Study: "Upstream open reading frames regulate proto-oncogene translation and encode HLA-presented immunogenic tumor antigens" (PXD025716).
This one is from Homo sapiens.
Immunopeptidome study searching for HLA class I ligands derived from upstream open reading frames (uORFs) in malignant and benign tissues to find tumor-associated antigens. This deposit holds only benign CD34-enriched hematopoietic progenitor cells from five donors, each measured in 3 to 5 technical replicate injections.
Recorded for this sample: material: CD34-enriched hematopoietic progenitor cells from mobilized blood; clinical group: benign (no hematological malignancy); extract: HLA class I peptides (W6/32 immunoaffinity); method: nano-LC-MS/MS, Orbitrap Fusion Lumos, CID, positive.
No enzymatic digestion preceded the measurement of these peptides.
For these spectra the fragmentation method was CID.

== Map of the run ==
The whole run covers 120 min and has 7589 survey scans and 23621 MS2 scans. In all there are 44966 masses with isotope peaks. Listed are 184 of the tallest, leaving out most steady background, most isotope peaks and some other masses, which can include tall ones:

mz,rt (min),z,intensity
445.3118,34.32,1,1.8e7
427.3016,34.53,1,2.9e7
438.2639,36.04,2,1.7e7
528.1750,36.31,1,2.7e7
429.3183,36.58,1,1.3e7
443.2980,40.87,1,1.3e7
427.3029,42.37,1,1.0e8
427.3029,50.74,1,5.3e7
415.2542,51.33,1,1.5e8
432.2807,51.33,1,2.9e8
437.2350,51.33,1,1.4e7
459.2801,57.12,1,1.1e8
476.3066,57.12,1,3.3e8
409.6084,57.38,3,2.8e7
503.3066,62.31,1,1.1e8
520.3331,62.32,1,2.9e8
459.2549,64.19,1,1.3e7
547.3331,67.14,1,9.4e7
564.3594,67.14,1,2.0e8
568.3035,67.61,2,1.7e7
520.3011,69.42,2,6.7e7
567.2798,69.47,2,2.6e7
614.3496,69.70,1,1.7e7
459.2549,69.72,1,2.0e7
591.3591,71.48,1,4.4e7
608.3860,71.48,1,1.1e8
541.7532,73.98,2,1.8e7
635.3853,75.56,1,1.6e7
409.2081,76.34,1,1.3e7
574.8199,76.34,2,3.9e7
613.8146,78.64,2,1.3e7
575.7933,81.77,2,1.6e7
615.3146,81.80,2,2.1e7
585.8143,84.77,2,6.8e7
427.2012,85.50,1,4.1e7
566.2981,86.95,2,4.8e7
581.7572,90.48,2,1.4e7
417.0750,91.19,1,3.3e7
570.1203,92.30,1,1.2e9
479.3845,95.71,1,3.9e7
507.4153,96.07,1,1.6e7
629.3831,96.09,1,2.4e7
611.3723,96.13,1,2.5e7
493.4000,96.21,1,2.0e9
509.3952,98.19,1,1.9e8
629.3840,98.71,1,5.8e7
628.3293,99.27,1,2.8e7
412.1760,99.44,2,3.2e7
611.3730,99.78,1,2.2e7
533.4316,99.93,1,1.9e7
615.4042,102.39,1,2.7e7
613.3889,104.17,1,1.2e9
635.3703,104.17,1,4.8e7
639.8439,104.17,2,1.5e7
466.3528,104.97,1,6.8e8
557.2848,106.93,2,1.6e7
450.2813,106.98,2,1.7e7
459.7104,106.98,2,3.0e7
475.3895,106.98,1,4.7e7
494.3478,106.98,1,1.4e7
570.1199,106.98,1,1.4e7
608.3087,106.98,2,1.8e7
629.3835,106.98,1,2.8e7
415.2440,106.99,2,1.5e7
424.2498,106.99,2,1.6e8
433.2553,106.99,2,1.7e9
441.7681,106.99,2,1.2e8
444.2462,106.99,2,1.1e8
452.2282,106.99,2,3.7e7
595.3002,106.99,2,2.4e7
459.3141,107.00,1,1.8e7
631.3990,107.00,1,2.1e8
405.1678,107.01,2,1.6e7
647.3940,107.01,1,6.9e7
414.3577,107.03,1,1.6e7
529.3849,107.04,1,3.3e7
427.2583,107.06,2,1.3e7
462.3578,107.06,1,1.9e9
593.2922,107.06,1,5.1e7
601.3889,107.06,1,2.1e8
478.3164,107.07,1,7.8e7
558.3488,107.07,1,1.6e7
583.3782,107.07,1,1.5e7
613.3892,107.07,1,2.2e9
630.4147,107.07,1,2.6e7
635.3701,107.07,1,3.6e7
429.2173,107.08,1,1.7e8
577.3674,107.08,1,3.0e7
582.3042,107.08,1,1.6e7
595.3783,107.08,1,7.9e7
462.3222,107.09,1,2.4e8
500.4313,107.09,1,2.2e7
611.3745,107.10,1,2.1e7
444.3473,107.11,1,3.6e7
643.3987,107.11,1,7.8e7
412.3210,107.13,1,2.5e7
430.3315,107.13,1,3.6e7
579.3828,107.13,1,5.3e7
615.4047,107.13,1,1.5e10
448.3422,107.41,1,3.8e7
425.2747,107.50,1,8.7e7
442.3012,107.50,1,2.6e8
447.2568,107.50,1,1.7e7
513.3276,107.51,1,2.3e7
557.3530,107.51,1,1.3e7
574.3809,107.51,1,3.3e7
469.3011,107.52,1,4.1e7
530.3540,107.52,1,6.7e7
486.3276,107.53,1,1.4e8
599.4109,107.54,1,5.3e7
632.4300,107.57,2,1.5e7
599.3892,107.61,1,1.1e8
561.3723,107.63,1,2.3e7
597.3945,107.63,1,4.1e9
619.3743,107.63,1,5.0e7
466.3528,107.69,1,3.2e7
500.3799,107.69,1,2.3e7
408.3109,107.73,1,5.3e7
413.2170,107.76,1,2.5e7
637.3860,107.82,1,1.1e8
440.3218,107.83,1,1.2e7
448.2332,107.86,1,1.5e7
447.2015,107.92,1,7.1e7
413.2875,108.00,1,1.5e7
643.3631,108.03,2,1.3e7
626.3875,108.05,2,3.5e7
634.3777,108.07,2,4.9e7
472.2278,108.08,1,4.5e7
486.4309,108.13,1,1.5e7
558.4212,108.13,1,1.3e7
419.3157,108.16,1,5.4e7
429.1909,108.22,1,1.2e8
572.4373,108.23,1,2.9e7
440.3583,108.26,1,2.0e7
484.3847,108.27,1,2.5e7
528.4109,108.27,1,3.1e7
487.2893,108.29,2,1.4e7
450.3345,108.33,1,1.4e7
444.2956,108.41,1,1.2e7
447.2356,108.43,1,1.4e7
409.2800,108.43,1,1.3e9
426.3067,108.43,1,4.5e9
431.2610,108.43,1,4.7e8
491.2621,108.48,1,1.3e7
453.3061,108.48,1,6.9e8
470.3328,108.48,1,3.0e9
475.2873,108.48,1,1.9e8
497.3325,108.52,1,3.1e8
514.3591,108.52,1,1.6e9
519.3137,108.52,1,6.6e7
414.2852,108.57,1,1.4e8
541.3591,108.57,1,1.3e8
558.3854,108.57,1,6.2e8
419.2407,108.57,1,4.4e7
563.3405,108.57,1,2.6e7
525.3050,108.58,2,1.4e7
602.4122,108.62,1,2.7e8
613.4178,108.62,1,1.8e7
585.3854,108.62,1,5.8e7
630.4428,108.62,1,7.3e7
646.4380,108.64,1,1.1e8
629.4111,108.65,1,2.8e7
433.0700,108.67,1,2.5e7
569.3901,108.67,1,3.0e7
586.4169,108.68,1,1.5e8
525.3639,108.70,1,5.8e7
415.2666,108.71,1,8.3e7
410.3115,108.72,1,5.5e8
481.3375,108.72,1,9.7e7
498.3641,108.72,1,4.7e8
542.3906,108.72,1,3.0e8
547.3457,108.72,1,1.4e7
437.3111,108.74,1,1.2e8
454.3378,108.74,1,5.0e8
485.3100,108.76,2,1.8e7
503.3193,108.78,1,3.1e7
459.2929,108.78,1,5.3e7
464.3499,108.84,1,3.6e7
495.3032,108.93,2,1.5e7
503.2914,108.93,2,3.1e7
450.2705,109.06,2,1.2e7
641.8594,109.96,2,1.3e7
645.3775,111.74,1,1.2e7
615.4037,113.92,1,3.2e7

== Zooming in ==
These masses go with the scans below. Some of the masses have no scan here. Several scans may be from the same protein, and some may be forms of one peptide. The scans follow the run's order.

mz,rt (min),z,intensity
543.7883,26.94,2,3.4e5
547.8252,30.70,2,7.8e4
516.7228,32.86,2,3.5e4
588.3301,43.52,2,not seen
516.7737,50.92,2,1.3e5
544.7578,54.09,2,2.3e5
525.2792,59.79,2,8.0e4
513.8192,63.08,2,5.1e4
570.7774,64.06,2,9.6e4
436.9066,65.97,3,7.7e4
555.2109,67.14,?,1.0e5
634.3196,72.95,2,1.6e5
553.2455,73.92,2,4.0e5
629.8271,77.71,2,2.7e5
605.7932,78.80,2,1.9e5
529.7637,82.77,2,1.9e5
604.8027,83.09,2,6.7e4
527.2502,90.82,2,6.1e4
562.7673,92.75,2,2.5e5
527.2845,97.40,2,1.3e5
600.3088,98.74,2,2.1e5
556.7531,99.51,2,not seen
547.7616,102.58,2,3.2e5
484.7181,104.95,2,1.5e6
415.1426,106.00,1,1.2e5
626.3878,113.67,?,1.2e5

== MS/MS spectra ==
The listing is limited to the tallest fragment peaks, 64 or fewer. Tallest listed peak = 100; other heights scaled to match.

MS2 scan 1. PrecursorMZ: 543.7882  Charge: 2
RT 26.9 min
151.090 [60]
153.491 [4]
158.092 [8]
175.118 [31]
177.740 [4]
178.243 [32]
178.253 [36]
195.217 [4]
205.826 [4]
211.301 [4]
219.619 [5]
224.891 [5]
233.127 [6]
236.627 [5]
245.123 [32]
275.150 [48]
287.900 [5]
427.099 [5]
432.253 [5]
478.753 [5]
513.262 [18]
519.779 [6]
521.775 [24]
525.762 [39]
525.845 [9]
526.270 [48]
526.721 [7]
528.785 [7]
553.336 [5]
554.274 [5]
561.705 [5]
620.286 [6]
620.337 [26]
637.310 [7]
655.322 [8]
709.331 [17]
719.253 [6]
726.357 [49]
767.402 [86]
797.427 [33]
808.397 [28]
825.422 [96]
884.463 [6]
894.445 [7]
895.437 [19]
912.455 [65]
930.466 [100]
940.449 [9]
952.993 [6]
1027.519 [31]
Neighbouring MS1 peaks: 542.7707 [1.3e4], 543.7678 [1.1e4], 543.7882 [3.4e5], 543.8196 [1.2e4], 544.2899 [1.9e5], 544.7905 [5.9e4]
Interpreted peaks:
158.092 y1-NH3
175.118 y1
245.123 y2-NH3
432.253 y4
554.274 b4
620.337 y6
637.310 b5-H2O
655.322 b5
709.331 b6-NH3
726.357 b6
767.402 y7
797.427 a7
808.397 b7-NH3
825.422 b7
884.463 a8
894.445 b8-H2O
895.437 b8-NH3
912.455 b8
930.466 y8
Shortlist: {"RYFSTAVSR": "secure, 99%"}
Protein: HLA class I histocompatibility antigen, alpha chain F (HLA-F, P30511)

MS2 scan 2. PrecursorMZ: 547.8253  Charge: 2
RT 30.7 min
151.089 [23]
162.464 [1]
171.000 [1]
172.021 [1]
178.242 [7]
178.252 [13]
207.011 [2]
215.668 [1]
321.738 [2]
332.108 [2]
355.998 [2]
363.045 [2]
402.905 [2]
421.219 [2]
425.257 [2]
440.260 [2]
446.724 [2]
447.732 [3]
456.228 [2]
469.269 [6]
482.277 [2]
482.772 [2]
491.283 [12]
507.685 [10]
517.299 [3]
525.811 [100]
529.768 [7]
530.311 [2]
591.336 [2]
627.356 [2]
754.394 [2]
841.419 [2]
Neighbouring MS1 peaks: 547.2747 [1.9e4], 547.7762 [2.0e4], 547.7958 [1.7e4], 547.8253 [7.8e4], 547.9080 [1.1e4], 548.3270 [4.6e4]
Interpreted peaks: -
Shortlist: no reliable match

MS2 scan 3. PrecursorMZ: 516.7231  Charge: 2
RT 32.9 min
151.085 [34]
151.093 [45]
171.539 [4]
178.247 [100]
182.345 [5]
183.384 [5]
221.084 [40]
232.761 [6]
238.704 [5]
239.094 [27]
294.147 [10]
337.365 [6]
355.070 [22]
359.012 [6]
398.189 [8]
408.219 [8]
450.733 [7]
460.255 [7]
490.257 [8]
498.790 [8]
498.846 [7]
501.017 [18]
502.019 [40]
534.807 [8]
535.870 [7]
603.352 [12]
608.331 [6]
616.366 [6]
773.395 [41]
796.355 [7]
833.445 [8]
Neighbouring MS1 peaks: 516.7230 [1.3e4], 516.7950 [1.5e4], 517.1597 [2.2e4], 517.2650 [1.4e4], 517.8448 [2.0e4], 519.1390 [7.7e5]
Interpreted peaks: -
Shortlist: no peptide assigned

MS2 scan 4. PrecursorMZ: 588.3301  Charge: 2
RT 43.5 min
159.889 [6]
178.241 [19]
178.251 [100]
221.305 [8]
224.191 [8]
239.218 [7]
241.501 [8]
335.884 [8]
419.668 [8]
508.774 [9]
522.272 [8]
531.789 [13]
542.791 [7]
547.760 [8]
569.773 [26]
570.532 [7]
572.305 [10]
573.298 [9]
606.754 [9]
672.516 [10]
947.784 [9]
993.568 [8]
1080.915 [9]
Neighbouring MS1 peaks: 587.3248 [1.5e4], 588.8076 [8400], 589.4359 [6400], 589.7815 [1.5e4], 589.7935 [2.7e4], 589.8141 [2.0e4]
Interpreted peaks: -
Shortlist: unidentified

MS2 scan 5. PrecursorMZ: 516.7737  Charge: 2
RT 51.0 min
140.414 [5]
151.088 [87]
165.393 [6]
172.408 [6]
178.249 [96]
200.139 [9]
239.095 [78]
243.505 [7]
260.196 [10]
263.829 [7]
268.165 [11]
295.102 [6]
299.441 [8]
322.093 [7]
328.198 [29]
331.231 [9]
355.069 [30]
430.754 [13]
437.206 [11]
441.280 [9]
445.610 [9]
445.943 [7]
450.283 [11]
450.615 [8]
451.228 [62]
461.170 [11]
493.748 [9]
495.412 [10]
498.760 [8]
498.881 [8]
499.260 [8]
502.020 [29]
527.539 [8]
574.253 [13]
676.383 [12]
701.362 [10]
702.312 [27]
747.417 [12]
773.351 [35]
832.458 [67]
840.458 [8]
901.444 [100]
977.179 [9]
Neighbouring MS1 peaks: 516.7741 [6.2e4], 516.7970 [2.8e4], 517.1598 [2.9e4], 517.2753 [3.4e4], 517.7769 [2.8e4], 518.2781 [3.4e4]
Interpreted peaks:
260.196 y2
328.198 int(QAK)
331.231 y3
441.280 y4-H2O
451.228 b8^2
461.170 b4
574.253 b5
702.312 b6
773.351 b7
832.458 y7
901.444 b8
Shortlist: {"AEMELQAKL": "secure, 99%"}
Protein: Homeobox protein TGIF1 (TGIF1, Q15583)

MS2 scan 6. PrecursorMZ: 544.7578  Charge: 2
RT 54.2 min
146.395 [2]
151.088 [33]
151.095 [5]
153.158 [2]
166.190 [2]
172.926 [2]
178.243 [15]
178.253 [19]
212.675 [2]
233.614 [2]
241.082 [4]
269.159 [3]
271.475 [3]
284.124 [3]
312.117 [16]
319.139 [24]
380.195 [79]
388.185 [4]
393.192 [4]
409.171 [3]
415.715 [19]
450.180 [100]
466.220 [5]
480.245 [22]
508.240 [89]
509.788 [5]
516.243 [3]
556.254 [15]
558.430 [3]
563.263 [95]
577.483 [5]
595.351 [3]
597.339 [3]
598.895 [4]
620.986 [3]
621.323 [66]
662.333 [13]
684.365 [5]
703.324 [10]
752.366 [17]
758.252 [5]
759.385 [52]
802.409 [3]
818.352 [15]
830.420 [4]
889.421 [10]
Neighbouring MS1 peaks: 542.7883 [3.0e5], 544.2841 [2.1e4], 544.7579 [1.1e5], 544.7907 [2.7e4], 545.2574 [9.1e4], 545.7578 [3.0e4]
Interpreted peaks:
241.082 b2-H2O
312.117 b3-H2O
319.139 y2
380.195 y6^2
409.171 b4-H2O
415.715 y7^2
450.180 y3
508.240 b5-H2O
563.263 y4
621.323 b6-H2O
662.333 y5
752.366 b7-H2O
759.385 y6
830.420 y7
889.421 b8-H2O
Shortlist: {"EEAPVLMHY": "secure, 99%"}
Protein: Prostaglandin G/H synthase 1 (PTGS1, P23219)
Another precursor seems to contribute: GTLDFYM[+15.9949]AR, charge 2, m/z 545.26; its peaks: y3 393.192, y4 556.254, y5 703.324, y6 818.352

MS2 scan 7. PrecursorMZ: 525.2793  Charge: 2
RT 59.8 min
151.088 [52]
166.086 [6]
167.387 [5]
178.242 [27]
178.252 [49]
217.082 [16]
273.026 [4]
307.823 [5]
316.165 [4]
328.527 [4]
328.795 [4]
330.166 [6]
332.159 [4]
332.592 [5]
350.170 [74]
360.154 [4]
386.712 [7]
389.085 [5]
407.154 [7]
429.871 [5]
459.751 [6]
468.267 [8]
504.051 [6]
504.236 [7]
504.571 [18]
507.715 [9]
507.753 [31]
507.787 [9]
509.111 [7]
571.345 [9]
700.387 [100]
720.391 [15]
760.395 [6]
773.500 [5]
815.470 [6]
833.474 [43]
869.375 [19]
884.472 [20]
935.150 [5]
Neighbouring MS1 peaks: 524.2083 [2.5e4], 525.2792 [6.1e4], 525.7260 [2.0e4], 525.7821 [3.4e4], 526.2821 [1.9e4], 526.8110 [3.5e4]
Interpreted peaks:
166.086 y1
217.082 b2
330.166 b3
332.159 y3-H2O
350.170 y3
571.345 b5
700.387 b6
720.391 y6
815.470 y7-H2O
833.474 y7
884.472 b8
Shortlist: {"SEIKLEPSF": "secure, 99%"}
Protein: ATM interactor (ATMIN, O43313)

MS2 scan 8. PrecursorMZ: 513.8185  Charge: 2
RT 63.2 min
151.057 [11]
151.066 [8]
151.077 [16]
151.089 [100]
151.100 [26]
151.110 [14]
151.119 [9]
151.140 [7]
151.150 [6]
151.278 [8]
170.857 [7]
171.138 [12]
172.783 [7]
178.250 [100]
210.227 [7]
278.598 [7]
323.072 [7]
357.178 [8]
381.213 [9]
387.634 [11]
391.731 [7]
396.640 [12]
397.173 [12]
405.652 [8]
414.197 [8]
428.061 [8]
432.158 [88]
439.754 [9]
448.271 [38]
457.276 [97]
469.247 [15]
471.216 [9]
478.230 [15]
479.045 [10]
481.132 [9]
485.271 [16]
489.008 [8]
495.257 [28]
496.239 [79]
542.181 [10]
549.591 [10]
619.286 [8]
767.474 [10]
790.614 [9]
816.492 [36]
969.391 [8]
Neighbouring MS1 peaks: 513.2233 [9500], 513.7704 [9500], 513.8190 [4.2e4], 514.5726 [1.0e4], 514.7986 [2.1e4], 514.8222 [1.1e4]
Interpreted peaks: -
Shortlist: unassigned

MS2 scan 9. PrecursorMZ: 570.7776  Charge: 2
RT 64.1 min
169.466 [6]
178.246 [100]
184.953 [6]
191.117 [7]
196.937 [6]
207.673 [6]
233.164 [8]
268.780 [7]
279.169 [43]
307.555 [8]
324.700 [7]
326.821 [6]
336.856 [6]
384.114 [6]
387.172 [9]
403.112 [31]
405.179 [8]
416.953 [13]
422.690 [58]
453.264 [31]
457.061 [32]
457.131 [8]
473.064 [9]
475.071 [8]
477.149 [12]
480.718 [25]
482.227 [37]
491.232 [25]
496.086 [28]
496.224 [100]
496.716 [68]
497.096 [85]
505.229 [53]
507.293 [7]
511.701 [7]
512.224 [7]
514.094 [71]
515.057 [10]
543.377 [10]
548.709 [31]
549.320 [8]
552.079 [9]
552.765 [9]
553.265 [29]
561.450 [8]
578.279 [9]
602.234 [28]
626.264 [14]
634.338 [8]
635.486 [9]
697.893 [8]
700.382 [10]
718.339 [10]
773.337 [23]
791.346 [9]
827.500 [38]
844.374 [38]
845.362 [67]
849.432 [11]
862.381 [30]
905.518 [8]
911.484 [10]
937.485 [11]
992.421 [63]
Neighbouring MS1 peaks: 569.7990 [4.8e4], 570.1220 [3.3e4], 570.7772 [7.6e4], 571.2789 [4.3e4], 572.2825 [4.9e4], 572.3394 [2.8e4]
Interpreted peaks:
279.169 y2
387.172 b6-H2O^2
422.690 b7-H2O^2
496.224 b8-H2O^2
496.716 b8-NH3^2
505.229 b8^2
626.264 b5-H2O
634.338 y5
773.337 b6-H2O
791.346 b6
844.374 b7-H2O
845.362 b7-NH3
849.432 y7
862.381 b7
992.421 b8-NH3
Shortlist: {"QYSQHFAFI": "secure, 98%"}
Protein: Zinc finger ZZ-type and EF-hand domain-containing protein 1 (ZZEF1, O43149)

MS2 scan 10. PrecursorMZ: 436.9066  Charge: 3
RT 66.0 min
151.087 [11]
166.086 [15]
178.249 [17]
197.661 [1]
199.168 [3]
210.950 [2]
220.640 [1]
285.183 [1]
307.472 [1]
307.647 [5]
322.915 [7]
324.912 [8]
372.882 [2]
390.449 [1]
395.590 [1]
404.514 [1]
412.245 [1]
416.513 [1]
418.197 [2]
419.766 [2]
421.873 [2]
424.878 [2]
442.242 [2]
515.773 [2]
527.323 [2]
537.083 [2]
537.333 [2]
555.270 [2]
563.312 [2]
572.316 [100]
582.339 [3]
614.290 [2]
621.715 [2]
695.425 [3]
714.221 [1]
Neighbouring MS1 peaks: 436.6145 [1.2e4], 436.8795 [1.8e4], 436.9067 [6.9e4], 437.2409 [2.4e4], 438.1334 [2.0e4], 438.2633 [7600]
Interpreted peaks:
166.086 y1
307.647 b5^2
412.245 y6^2
442.242 b7^2
515.773 b8^2
563.312 b9-H2O^2
572.316 b9^2
582.339 y4
614.290 b5
695.425 y5
Shortlist: {"REAEQLRFLF": "secure, 99%"}
Protein: Exocyst complex component 3 (EXOC3, O60645)

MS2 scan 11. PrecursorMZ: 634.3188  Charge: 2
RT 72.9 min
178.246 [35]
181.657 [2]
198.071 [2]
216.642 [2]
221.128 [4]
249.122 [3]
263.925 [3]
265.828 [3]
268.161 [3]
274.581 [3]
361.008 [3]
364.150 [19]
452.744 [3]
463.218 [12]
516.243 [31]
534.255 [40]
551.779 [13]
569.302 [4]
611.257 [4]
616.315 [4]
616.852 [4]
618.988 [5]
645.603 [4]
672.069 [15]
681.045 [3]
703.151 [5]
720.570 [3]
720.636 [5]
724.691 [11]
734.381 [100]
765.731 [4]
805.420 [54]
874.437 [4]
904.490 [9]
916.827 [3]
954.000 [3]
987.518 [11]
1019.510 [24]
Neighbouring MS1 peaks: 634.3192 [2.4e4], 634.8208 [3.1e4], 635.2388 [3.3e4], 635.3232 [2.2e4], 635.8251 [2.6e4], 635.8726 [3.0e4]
Interpreted peaks:
221.128 a2
249.122 b2
364.150 b3
452.744 y8^2
463.218 b4
516.243 b5-H2O
534.255 b5
551.779 b10^2
569.302 int(PSRLD)
734.381 y6
805.420 y7
874.437 b8
904.490 y8
987.518 b9
1019.510 y9
Shortlist: {"TFDVAPSRLDF": "secure, 99%"}
Protein: BOS complex subunit NOMO1 (NOMO1, Q15155) (or a close relative)

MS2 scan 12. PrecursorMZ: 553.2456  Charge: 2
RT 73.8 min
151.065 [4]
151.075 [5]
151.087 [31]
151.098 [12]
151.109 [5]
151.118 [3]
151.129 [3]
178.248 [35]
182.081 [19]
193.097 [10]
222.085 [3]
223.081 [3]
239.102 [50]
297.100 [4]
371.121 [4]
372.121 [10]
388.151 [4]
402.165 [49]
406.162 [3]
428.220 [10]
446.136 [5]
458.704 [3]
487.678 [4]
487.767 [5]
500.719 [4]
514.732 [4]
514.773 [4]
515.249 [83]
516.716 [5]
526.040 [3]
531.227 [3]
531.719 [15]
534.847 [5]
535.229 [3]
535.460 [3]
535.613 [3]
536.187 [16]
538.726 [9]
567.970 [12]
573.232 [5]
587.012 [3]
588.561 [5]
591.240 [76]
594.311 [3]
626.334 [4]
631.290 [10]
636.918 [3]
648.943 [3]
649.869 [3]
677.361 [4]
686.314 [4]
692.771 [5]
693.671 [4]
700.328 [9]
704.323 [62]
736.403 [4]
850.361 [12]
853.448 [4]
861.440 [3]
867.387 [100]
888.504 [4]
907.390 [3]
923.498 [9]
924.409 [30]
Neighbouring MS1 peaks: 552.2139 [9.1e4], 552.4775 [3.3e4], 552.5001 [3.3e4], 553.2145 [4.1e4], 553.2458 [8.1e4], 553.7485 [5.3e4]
Interpreted peaks:
182.081 y1
239.102 y2
388.151 b3-H2O
402.165 y3
406.162 b3
515.249 y4
573.232 b5-H2O
591.240 b5
686.314 b6-H2O
700.328 y6
704.323 b6
850.361 b7-NH3
867.387 b7
907.390 b8-NH3
924.409 b8
Shortlist: {"EEFGQLYGY": "secure, 99%"}
Protein: Cathepsin W (CTSW, P56202)

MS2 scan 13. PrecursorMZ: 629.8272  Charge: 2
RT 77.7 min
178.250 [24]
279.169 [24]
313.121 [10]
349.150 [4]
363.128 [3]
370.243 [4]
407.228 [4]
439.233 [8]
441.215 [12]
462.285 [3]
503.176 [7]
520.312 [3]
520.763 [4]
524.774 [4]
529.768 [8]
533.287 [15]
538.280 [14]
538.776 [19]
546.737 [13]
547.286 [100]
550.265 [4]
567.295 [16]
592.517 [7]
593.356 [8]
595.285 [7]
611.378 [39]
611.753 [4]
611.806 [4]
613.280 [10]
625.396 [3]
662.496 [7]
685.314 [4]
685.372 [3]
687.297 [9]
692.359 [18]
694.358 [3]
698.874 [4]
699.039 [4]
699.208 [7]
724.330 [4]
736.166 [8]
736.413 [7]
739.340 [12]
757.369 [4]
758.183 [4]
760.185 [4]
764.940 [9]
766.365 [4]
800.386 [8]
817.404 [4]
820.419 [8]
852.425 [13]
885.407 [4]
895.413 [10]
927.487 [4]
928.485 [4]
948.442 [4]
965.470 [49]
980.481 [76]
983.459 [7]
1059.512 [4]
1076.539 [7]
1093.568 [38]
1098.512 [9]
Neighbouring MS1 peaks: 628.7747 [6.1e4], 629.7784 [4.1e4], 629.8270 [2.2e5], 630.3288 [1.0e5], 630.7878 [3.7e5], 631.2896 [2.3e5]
Interpreted peaks:
279.169 y2
407.228 y3
439.233 b3
520.312 y4
538.280 b9-H2O^2
538.776 b9-NH3^2
547.286 b9^2
550.265 b4-NH3
567.295 b4
692.359 y6
739.340 b6
820.419 y7
852.425 b7
980.481 b8
1076.539 b9-NH3
1093.568 b9
Shortlist: {"KYFQGDLQLF": "secure, 99%"}
Protein: [Pyruvate dehydrogenase (acetyl-transferring)] kinase isozyme 2, mitochondrial (PDK2, Q15119)

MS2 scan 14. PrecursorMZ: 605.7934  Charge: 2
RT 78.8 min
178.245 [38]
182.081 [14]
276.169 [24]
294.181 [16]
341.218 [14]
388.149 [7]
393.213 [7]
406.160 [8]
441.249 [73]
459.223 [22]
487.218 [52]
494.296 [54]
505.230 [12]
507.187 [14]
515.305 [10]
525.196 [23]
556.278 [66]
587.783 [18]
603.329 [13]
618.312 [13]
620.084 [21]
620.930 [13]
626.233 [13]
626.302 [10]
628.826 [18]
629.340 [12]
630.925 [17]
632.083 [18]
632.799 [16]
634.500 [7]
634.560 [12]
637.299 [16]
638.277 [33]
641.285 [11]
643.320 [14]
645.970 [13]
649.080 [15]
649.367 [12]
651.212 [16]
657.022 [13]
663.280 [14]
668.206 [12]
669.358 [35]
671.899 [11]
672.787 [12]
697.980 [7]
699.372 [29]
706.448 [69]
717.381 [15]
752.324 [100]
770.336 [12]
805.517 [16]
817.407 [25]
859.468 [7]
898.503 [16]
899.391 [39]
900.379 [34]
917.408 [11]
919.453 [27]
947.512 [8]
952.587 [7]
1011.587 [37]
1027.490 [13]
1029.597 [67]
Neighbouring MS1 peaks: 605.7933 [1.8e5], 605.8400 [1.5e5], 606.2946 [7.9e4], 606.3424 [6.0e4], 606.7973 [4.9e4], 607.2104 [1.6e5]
Interpreted peaks:
276.169 y2-H2O
294.181 y2
441.249 y3
525.196 b4-NH3
556.278 y4
637.299 b5-H2O
638.277 b5-NH3
669.358 y5
752.324 b6-H2O
770.336 b6
899.391 b7-H2O
900.379 b7-NH3
917.408 b7
919.453 y7
1027.490 b8-H2O
Shortlist: {"QYSYIDFKF": "secure, 99%"}
Protein: E3 ubiquitin-protein ligase RNF216 (RNF216, Q9NWF9)
Another precursor seems to contribute: EEFVIVKALY, charge 2, m/z 605.84; its peaks: y1 182.081, b3 406.160, y4 494.296, b4 505.230, b5 618.312, y6 706.448, b6 717.381, y7 805.517, y8 952.587, b9 1029.597

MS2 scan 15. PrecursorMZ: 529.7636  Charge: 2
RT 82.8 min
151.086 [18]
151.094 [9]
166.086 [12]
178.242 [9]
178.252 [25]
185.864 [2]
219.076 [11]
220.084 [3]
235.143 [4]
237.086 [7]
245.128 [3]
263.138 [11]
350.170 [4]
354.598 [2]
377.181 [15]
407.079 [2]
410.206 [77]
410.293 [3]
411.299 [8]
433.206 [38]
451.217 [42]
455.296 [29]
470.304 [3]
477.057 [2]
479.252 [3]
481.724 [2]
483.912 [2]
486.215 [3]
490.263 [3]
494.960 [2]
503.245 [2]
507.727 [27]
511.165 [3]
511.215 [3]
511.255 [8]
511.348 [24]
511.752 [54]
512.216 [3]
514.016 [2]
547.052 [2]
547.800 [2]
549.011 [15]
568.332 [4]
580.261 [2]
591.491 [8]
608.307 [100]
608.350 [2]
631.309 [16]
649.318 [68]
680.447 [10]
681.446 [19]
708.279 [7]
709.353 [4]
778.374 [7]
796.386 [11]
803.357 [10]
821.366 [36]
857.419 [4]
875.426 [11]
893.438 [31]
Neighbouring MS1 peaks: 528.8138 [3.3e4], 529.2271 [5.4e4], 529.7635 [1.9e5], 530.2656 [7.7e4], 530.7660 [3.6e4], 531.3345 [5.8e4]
Interpreted peaks:
166.086 y1
235.143 a2
245.128 b2-H2O
263.138 b2
350.170 b3
410.206 y3
433.206 b4-H2O
451.217 b4
511.255 y4
608.307 y5
631.309 b6-H2O
649.318 b6
709.353 y6
778.374 y7-H2O
796.386 y7
875.426 b8-H2O
893.438 b8
Shortlist: {"VYSTPTPFF": "secure, 99%"}
Protein: Actin nucleation-promoting factor WAS (WAS, P42768)

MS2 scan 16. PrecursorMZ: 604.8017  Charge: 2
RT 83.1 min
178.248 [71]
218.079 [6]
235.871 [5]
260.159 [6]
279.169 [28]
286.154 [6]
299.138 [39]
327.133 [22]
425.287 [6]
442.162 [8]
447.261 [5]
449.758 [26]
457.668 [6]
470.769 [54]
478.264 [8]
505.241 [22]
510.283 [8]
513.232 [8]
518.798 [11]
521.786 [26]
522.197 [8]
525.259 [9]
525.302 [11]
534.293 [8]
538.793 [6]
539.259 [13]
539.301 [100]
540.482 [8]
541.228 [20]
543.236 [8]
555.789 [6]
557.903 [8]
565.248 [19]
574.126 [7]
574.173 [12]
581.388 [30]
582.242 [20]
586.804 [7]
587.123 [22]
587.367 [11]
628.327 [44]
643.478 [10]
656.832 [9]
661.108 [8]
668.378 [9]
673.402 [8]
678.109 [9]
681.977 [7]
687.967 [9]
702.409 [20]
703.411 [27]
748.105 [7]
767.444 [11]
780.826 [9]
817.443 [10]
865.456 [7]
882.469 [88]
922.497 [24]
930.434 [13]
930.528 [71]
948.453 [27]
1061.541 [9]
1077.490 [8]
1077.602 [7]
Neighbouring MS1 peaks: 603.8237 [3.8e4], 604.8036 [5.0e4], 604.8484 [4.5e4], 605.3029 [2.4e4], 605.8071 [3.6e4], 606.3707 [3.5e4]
Interpreted peaks:
279.169 y2
299.138 a2
327.133 b2
442.162 b3
513.232 a4
539.259 b8^2
541.228 b4
668.378 y5
767.444 y6
882.469 y7
930.434 b7
Shortlist: {"YYDVKFNFL": "secure, 99%"}
Protein: Solute carrier family 35 member E3 (SLC35E3, Q7Z769)
Another precursor seems to contribute: KYIESPVLFL, charge 2, m/z 604.85; its peaks: b4 534.293, b7 817.443, b8 930.528, b9 1077.602

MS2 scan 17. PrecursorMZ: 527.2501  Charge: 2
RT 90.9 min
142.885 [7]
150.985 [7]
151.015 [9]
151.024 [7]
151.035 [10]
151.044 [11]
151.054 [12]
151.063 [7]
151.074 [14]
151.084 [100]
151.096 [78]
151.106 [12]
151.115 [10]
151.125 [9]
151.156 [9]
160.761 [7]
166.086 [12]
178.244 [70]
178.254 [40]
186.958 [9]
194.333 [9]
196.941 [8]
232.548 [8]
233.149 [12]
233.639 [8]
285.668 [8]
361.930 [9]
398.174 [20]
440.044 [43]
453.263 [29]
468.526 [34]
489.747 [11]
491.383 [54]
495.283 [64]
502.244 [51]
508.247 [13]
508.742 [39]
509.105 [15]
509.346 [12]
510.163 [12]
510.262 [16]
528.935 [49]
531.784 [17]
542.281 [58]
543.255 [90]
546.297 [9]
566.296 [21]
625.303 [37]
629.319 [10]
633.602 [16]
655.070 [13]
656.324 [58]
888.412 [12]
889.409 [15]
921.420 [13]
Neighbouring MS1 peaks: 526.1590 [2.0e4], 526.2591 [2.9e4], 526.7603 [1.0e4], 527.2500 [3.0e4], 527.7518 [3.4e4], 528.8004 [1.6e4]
Interpreted peaks:
166.086 y1
398.174 y3
542.281 b5
625.303 y5
656.324 b6
888.412 b8
Shortlist: {"AEDILNTMF": "probable, 90%"}
Protein: Protein flightless-1 homolog (FLII, Q13045)

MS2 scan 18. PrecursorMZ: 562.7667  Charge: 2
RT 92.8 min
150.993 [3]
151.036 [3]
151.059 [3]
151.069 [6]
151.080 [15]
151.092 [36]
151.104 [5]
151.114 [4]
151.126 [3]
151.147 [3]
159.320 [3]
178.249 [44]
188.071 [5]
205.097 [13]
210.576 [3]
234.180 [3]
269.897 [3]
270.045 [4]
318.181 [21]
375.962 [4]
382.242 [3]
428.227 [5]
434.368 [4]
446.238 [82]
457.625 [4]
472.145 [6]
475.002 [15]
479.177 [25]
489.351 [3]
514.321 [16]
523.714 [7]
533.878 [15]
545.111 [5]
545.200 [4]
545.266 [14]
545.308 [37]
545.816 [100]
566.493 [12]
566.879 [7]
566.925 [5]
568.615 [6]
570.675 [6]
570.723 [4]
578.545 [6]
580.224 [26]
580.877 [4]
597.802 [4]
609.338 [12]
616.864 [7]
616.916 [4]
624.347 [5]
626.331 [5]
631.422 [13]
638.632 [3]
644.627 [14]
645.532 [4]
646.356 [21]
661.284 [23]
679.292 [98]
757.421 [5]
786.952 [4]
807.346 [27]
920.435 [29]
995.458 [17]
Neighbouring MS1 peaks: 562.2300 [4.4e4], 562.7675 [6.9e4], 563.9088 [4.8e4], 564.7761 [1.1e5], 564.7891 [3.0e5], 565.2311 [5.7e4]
Interpreted peaks:
205.097 y1
318.181 y2
428.227 y3-H2O
446.238 y3
479.177 b4
545.308 y4
580.224 b5
646.356 y5
661.284 b6-H2O
679.292 b6
807.346 b7
920.435 b8
Shortlist: {"SEDFTVQLW": "secure, 99%"}
Protein: Telomerase protein component 1 (TEP1, Q99973)

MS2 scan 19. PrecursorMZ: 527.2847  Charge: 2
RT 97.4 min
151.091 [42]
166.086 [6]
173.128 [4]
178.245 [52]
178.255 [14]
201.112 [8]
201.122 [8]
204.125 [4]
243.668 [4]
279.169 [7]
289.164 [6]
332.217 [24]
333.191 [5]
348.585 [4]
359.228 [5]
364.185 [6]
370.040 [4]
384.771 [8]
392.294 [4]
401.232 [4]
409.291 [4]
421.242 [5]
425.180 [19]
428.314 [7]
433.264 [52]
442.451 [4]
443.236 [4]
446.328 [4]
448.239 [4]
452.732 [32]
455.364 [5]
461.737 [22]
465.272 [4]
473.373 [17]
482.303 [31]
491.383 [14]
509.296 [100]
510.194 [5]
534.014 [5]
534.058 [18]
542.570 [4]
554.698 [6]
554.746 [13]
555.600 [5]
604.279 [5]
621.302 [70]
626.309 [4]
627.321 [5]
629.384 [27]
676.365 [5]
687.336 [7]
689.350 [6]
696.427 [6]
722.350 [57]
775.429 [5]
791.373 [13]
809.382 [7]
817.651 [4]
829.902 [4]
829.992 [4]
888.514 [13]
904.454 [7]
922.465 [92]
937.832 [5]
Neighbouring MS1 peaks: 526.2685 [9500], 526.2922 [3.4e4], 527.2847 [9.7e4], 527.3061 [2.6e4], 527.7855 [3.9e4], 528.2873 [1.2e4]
Interpreted peaks:
332.217 y3
425.180 b3
433.264 y4
604.279 b5-NH3
621.302 b5
629.384 y6
722.350 b6
791.373 b7-H2O
809.382 b7
904.454 b8-H2O
922.465 b8
Shortlist: {"FYNPVTSLL": "secure, 99%"}
Protein: Ribosome biogenesis protein BMS1 homolog (BMS1, Q14692)

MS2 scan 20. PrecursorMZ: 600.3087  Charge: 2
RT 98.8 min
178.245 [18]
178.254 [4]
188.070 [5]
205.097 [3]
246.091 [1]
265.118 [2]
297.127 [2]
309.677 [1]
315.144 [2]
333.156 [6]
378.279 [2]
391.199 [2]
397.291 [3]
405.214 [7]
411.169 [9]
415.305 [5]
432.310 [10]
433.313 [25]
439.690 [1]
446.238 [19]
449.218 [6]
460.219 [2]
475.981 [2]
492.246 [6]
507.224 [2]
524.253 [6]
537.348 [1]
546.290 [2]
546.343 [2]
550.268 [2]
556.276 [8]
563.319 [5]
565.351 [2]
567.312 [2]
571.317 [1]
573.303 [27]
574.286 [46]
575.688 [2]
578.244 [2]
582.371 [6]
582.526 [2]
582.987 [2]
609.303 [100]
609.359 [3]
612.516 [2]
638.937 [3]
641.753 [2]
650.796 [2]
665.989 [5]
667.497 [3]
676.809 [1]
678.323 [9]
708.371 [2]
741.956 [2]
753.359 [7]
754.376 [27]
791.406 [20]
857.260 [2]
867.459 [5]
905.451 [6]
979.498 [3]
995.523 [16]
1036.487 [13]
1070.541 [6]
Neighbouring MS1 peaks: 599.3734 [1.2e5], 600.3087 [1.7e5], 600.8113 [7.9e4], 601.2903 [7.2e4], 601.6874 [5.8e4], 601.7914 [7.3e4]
Interpreted peaks:
205.097 y1
265.118 b2
315.144 y2-H2O
333.156 y2
391.199 int(YLN)
405.214 int(YLQ)
446.238 y3
492.246 b4
573.303 b5-H2O
574.286 b5-NH3
609.303 y4
708.371 y5
754.376 b6
867.459 b7
995.523 b8
Shortlist: {"TYLNVYLQW": "secure, 99%"}
Protein: Pre-mRNA-splicing factor ATP-dependent RNA helicase PRP16 (DHX38, Q92620)
Another precursor seems to contribute: VYWTQLNMF, charge 2, m/z 601.29; its peaks: y2 297.127, y3 411.169, b3 449.218, y4 524.253, b4 550.268, b5 678.323, y6 753.359, b6 791.406, b7 905.451, b8 1036.487

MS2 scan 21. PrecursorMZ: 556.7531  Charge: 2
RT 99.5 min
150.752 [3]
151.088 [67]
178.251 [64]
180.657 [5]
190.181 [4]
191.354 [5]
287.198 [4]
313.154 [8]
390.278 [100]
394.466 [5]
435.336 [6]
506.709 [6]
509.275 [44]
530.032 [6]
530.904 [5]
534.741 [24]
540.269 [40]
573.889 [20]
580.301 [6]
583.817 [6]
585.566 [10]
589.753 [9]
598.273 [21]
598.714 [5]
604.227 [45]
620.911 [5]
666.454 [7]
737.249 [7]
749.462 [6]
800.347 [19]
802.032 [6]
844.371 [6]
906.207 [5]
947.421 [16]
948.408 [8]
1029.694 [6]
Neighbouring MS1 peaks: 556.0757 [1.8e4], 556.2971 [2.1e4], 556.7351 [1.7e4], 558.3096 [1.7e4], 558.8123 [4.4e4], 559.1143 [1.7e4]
Interpreted peaks:
313.154 y2
509.275 y4
604.227 b5
800.347 b7
947.421 b8
Shortlist: {"EEVDMPVFF": "probable, 90%"}
Protein: Cytochrome c oxidase assembly protein COX11, mitochondrial (COX11, Q9Y6N1)

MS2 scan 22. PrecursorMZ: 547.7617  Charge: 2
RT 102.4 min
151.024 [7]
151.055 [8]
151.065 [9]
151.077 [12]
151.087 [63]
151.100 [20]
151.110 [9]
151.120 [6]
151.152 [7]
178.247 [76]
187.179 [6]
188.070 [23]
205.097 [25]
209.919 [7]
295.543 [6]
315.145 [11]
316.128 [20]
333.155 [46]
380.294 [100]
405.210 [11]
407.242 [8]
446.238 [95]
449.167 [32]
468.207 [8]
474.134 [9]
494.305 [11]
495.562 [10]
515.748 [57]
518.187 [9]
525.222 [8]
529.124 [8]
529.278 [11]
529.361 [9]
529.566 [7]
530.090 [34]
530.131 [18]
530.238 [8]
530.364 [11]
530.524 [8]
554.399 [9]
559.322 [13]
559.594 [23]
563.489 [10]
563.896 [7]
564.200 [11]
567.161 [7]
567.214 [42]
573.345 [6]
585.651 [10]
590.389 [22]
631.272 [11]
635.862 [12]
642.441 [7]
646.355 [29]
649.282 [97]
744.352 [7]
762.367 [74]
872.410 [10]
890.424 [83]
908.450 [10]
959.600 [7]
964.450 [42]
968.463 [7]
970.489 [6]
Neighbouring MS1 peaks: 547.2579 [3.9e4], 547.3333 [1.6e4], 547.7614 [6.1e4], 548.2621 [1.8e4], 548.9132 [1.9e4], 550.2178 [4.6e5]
Interpreted peaks:
205.097 y1
315.145 y2-H2O
316.128 b3-H2O
333.155 y2
446.238 y3
449.167 b4
518.187 b5-H2O
559.322 y4
631.272 b6-H2O
646.355 y5
649.282 b6
744.352 b7-H2O
762.367 b7
872.410 b8-H2O
890.424 b8
908.450 y7
Shortlist: {"GEFDSLLQW": "secure, 98%"}
Protein: TNF receptor-associated factor 5 (TRAF5, O00463)

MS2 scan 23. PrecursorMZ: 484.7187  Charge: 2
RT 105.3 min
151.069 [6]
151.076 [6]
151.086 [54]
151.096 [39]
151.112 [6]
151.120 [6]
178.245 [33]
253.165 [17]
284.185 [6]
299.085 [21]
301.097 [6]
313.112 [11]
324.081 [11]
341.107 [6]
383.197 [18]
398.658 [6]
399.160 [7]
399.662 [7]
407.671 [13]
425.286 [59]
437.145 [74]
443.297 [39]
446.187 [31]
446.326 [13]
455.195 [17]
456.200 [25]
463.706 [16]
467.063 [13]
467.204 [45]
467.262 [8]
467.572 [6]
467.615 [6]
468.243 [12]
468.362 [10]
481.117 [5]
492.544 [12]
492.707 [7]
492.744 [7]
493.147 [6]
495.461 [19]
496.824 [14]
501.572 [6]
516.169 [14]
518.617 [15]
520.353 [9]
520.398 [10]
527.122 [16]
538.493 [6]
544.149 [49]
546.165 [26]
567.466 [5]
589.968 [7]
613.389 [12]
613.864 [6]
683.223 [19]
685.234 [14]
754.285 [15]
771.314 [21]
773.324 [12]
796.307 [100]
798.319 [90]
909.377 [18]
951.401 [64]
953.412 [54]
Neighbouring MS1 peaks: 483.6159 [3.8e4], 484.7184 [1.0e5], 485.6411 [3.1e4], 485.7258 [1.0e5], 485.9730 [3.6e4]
Interpreted peaks: -
Shortlist: unknown

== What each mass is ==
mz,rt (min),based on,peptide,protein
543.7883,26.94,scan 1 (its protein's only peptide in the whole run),RYFSTAVSR,HLA-F (rests on one peptide)
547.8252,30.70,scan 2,unknown,-
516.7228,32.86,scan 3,unknown,-
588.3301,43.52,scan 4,unknown,-
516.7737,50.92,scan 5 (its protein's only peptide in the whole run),AEMELQAKL,TGIF1 (rests on one peptide)
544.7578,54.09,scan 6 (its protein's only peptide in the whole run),EEAPVLMHY,PTGS1 (rests on one peptide)
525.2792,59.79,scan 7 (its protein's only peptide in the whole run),SEIKLEPSF,ATMIN (rests on one peptide)
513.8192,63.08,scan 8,unknown,-
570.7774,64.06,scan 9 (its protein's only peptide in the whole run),QYSQHFAFI,ZZEF1 (rests on one peptide)
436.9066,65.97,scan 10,REAEQLRFLF,EXOC3
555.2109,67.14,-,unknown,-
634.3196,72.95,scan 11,TFDVAPSRLDF,NOMO1 (or a close relative)
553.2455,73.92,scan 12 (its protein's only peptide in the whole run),EEFGQLYGY,CTSW (rests on one peptide)
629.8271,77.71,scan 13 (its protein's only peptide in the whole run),KYFQGDLQLF,PDK2 (rests on one peptide)
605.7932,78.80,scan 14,QYSYIDFKF,RNF216
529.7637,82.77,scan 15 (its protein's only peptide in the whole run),VYSTPTPFF,WAS (rests on one peptide)
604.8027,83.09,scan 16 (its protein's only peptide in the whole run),YYDVKFNFL,SLC35E3 (rests on one peptide)
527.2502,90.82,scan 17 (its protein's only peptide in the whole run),AEDILNTMF,FLII (rests on one peptide)
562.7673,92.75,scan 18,SEDFTVQLW,TEP1
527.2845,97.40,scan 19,FYNPVTSLL,BMS1
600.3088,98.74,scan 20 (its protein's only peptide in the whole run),TYLNVYLQW,DHX38 (rests on one peptide)
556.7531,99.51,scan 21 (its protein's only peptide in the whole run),EEVDMPVFF,COX11 (rests on one peptide)
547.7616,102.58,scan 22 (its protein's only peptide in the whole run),GEFDSLLQW,TRAF5 (rests on one peptide)
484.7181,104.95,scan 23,unknown,-
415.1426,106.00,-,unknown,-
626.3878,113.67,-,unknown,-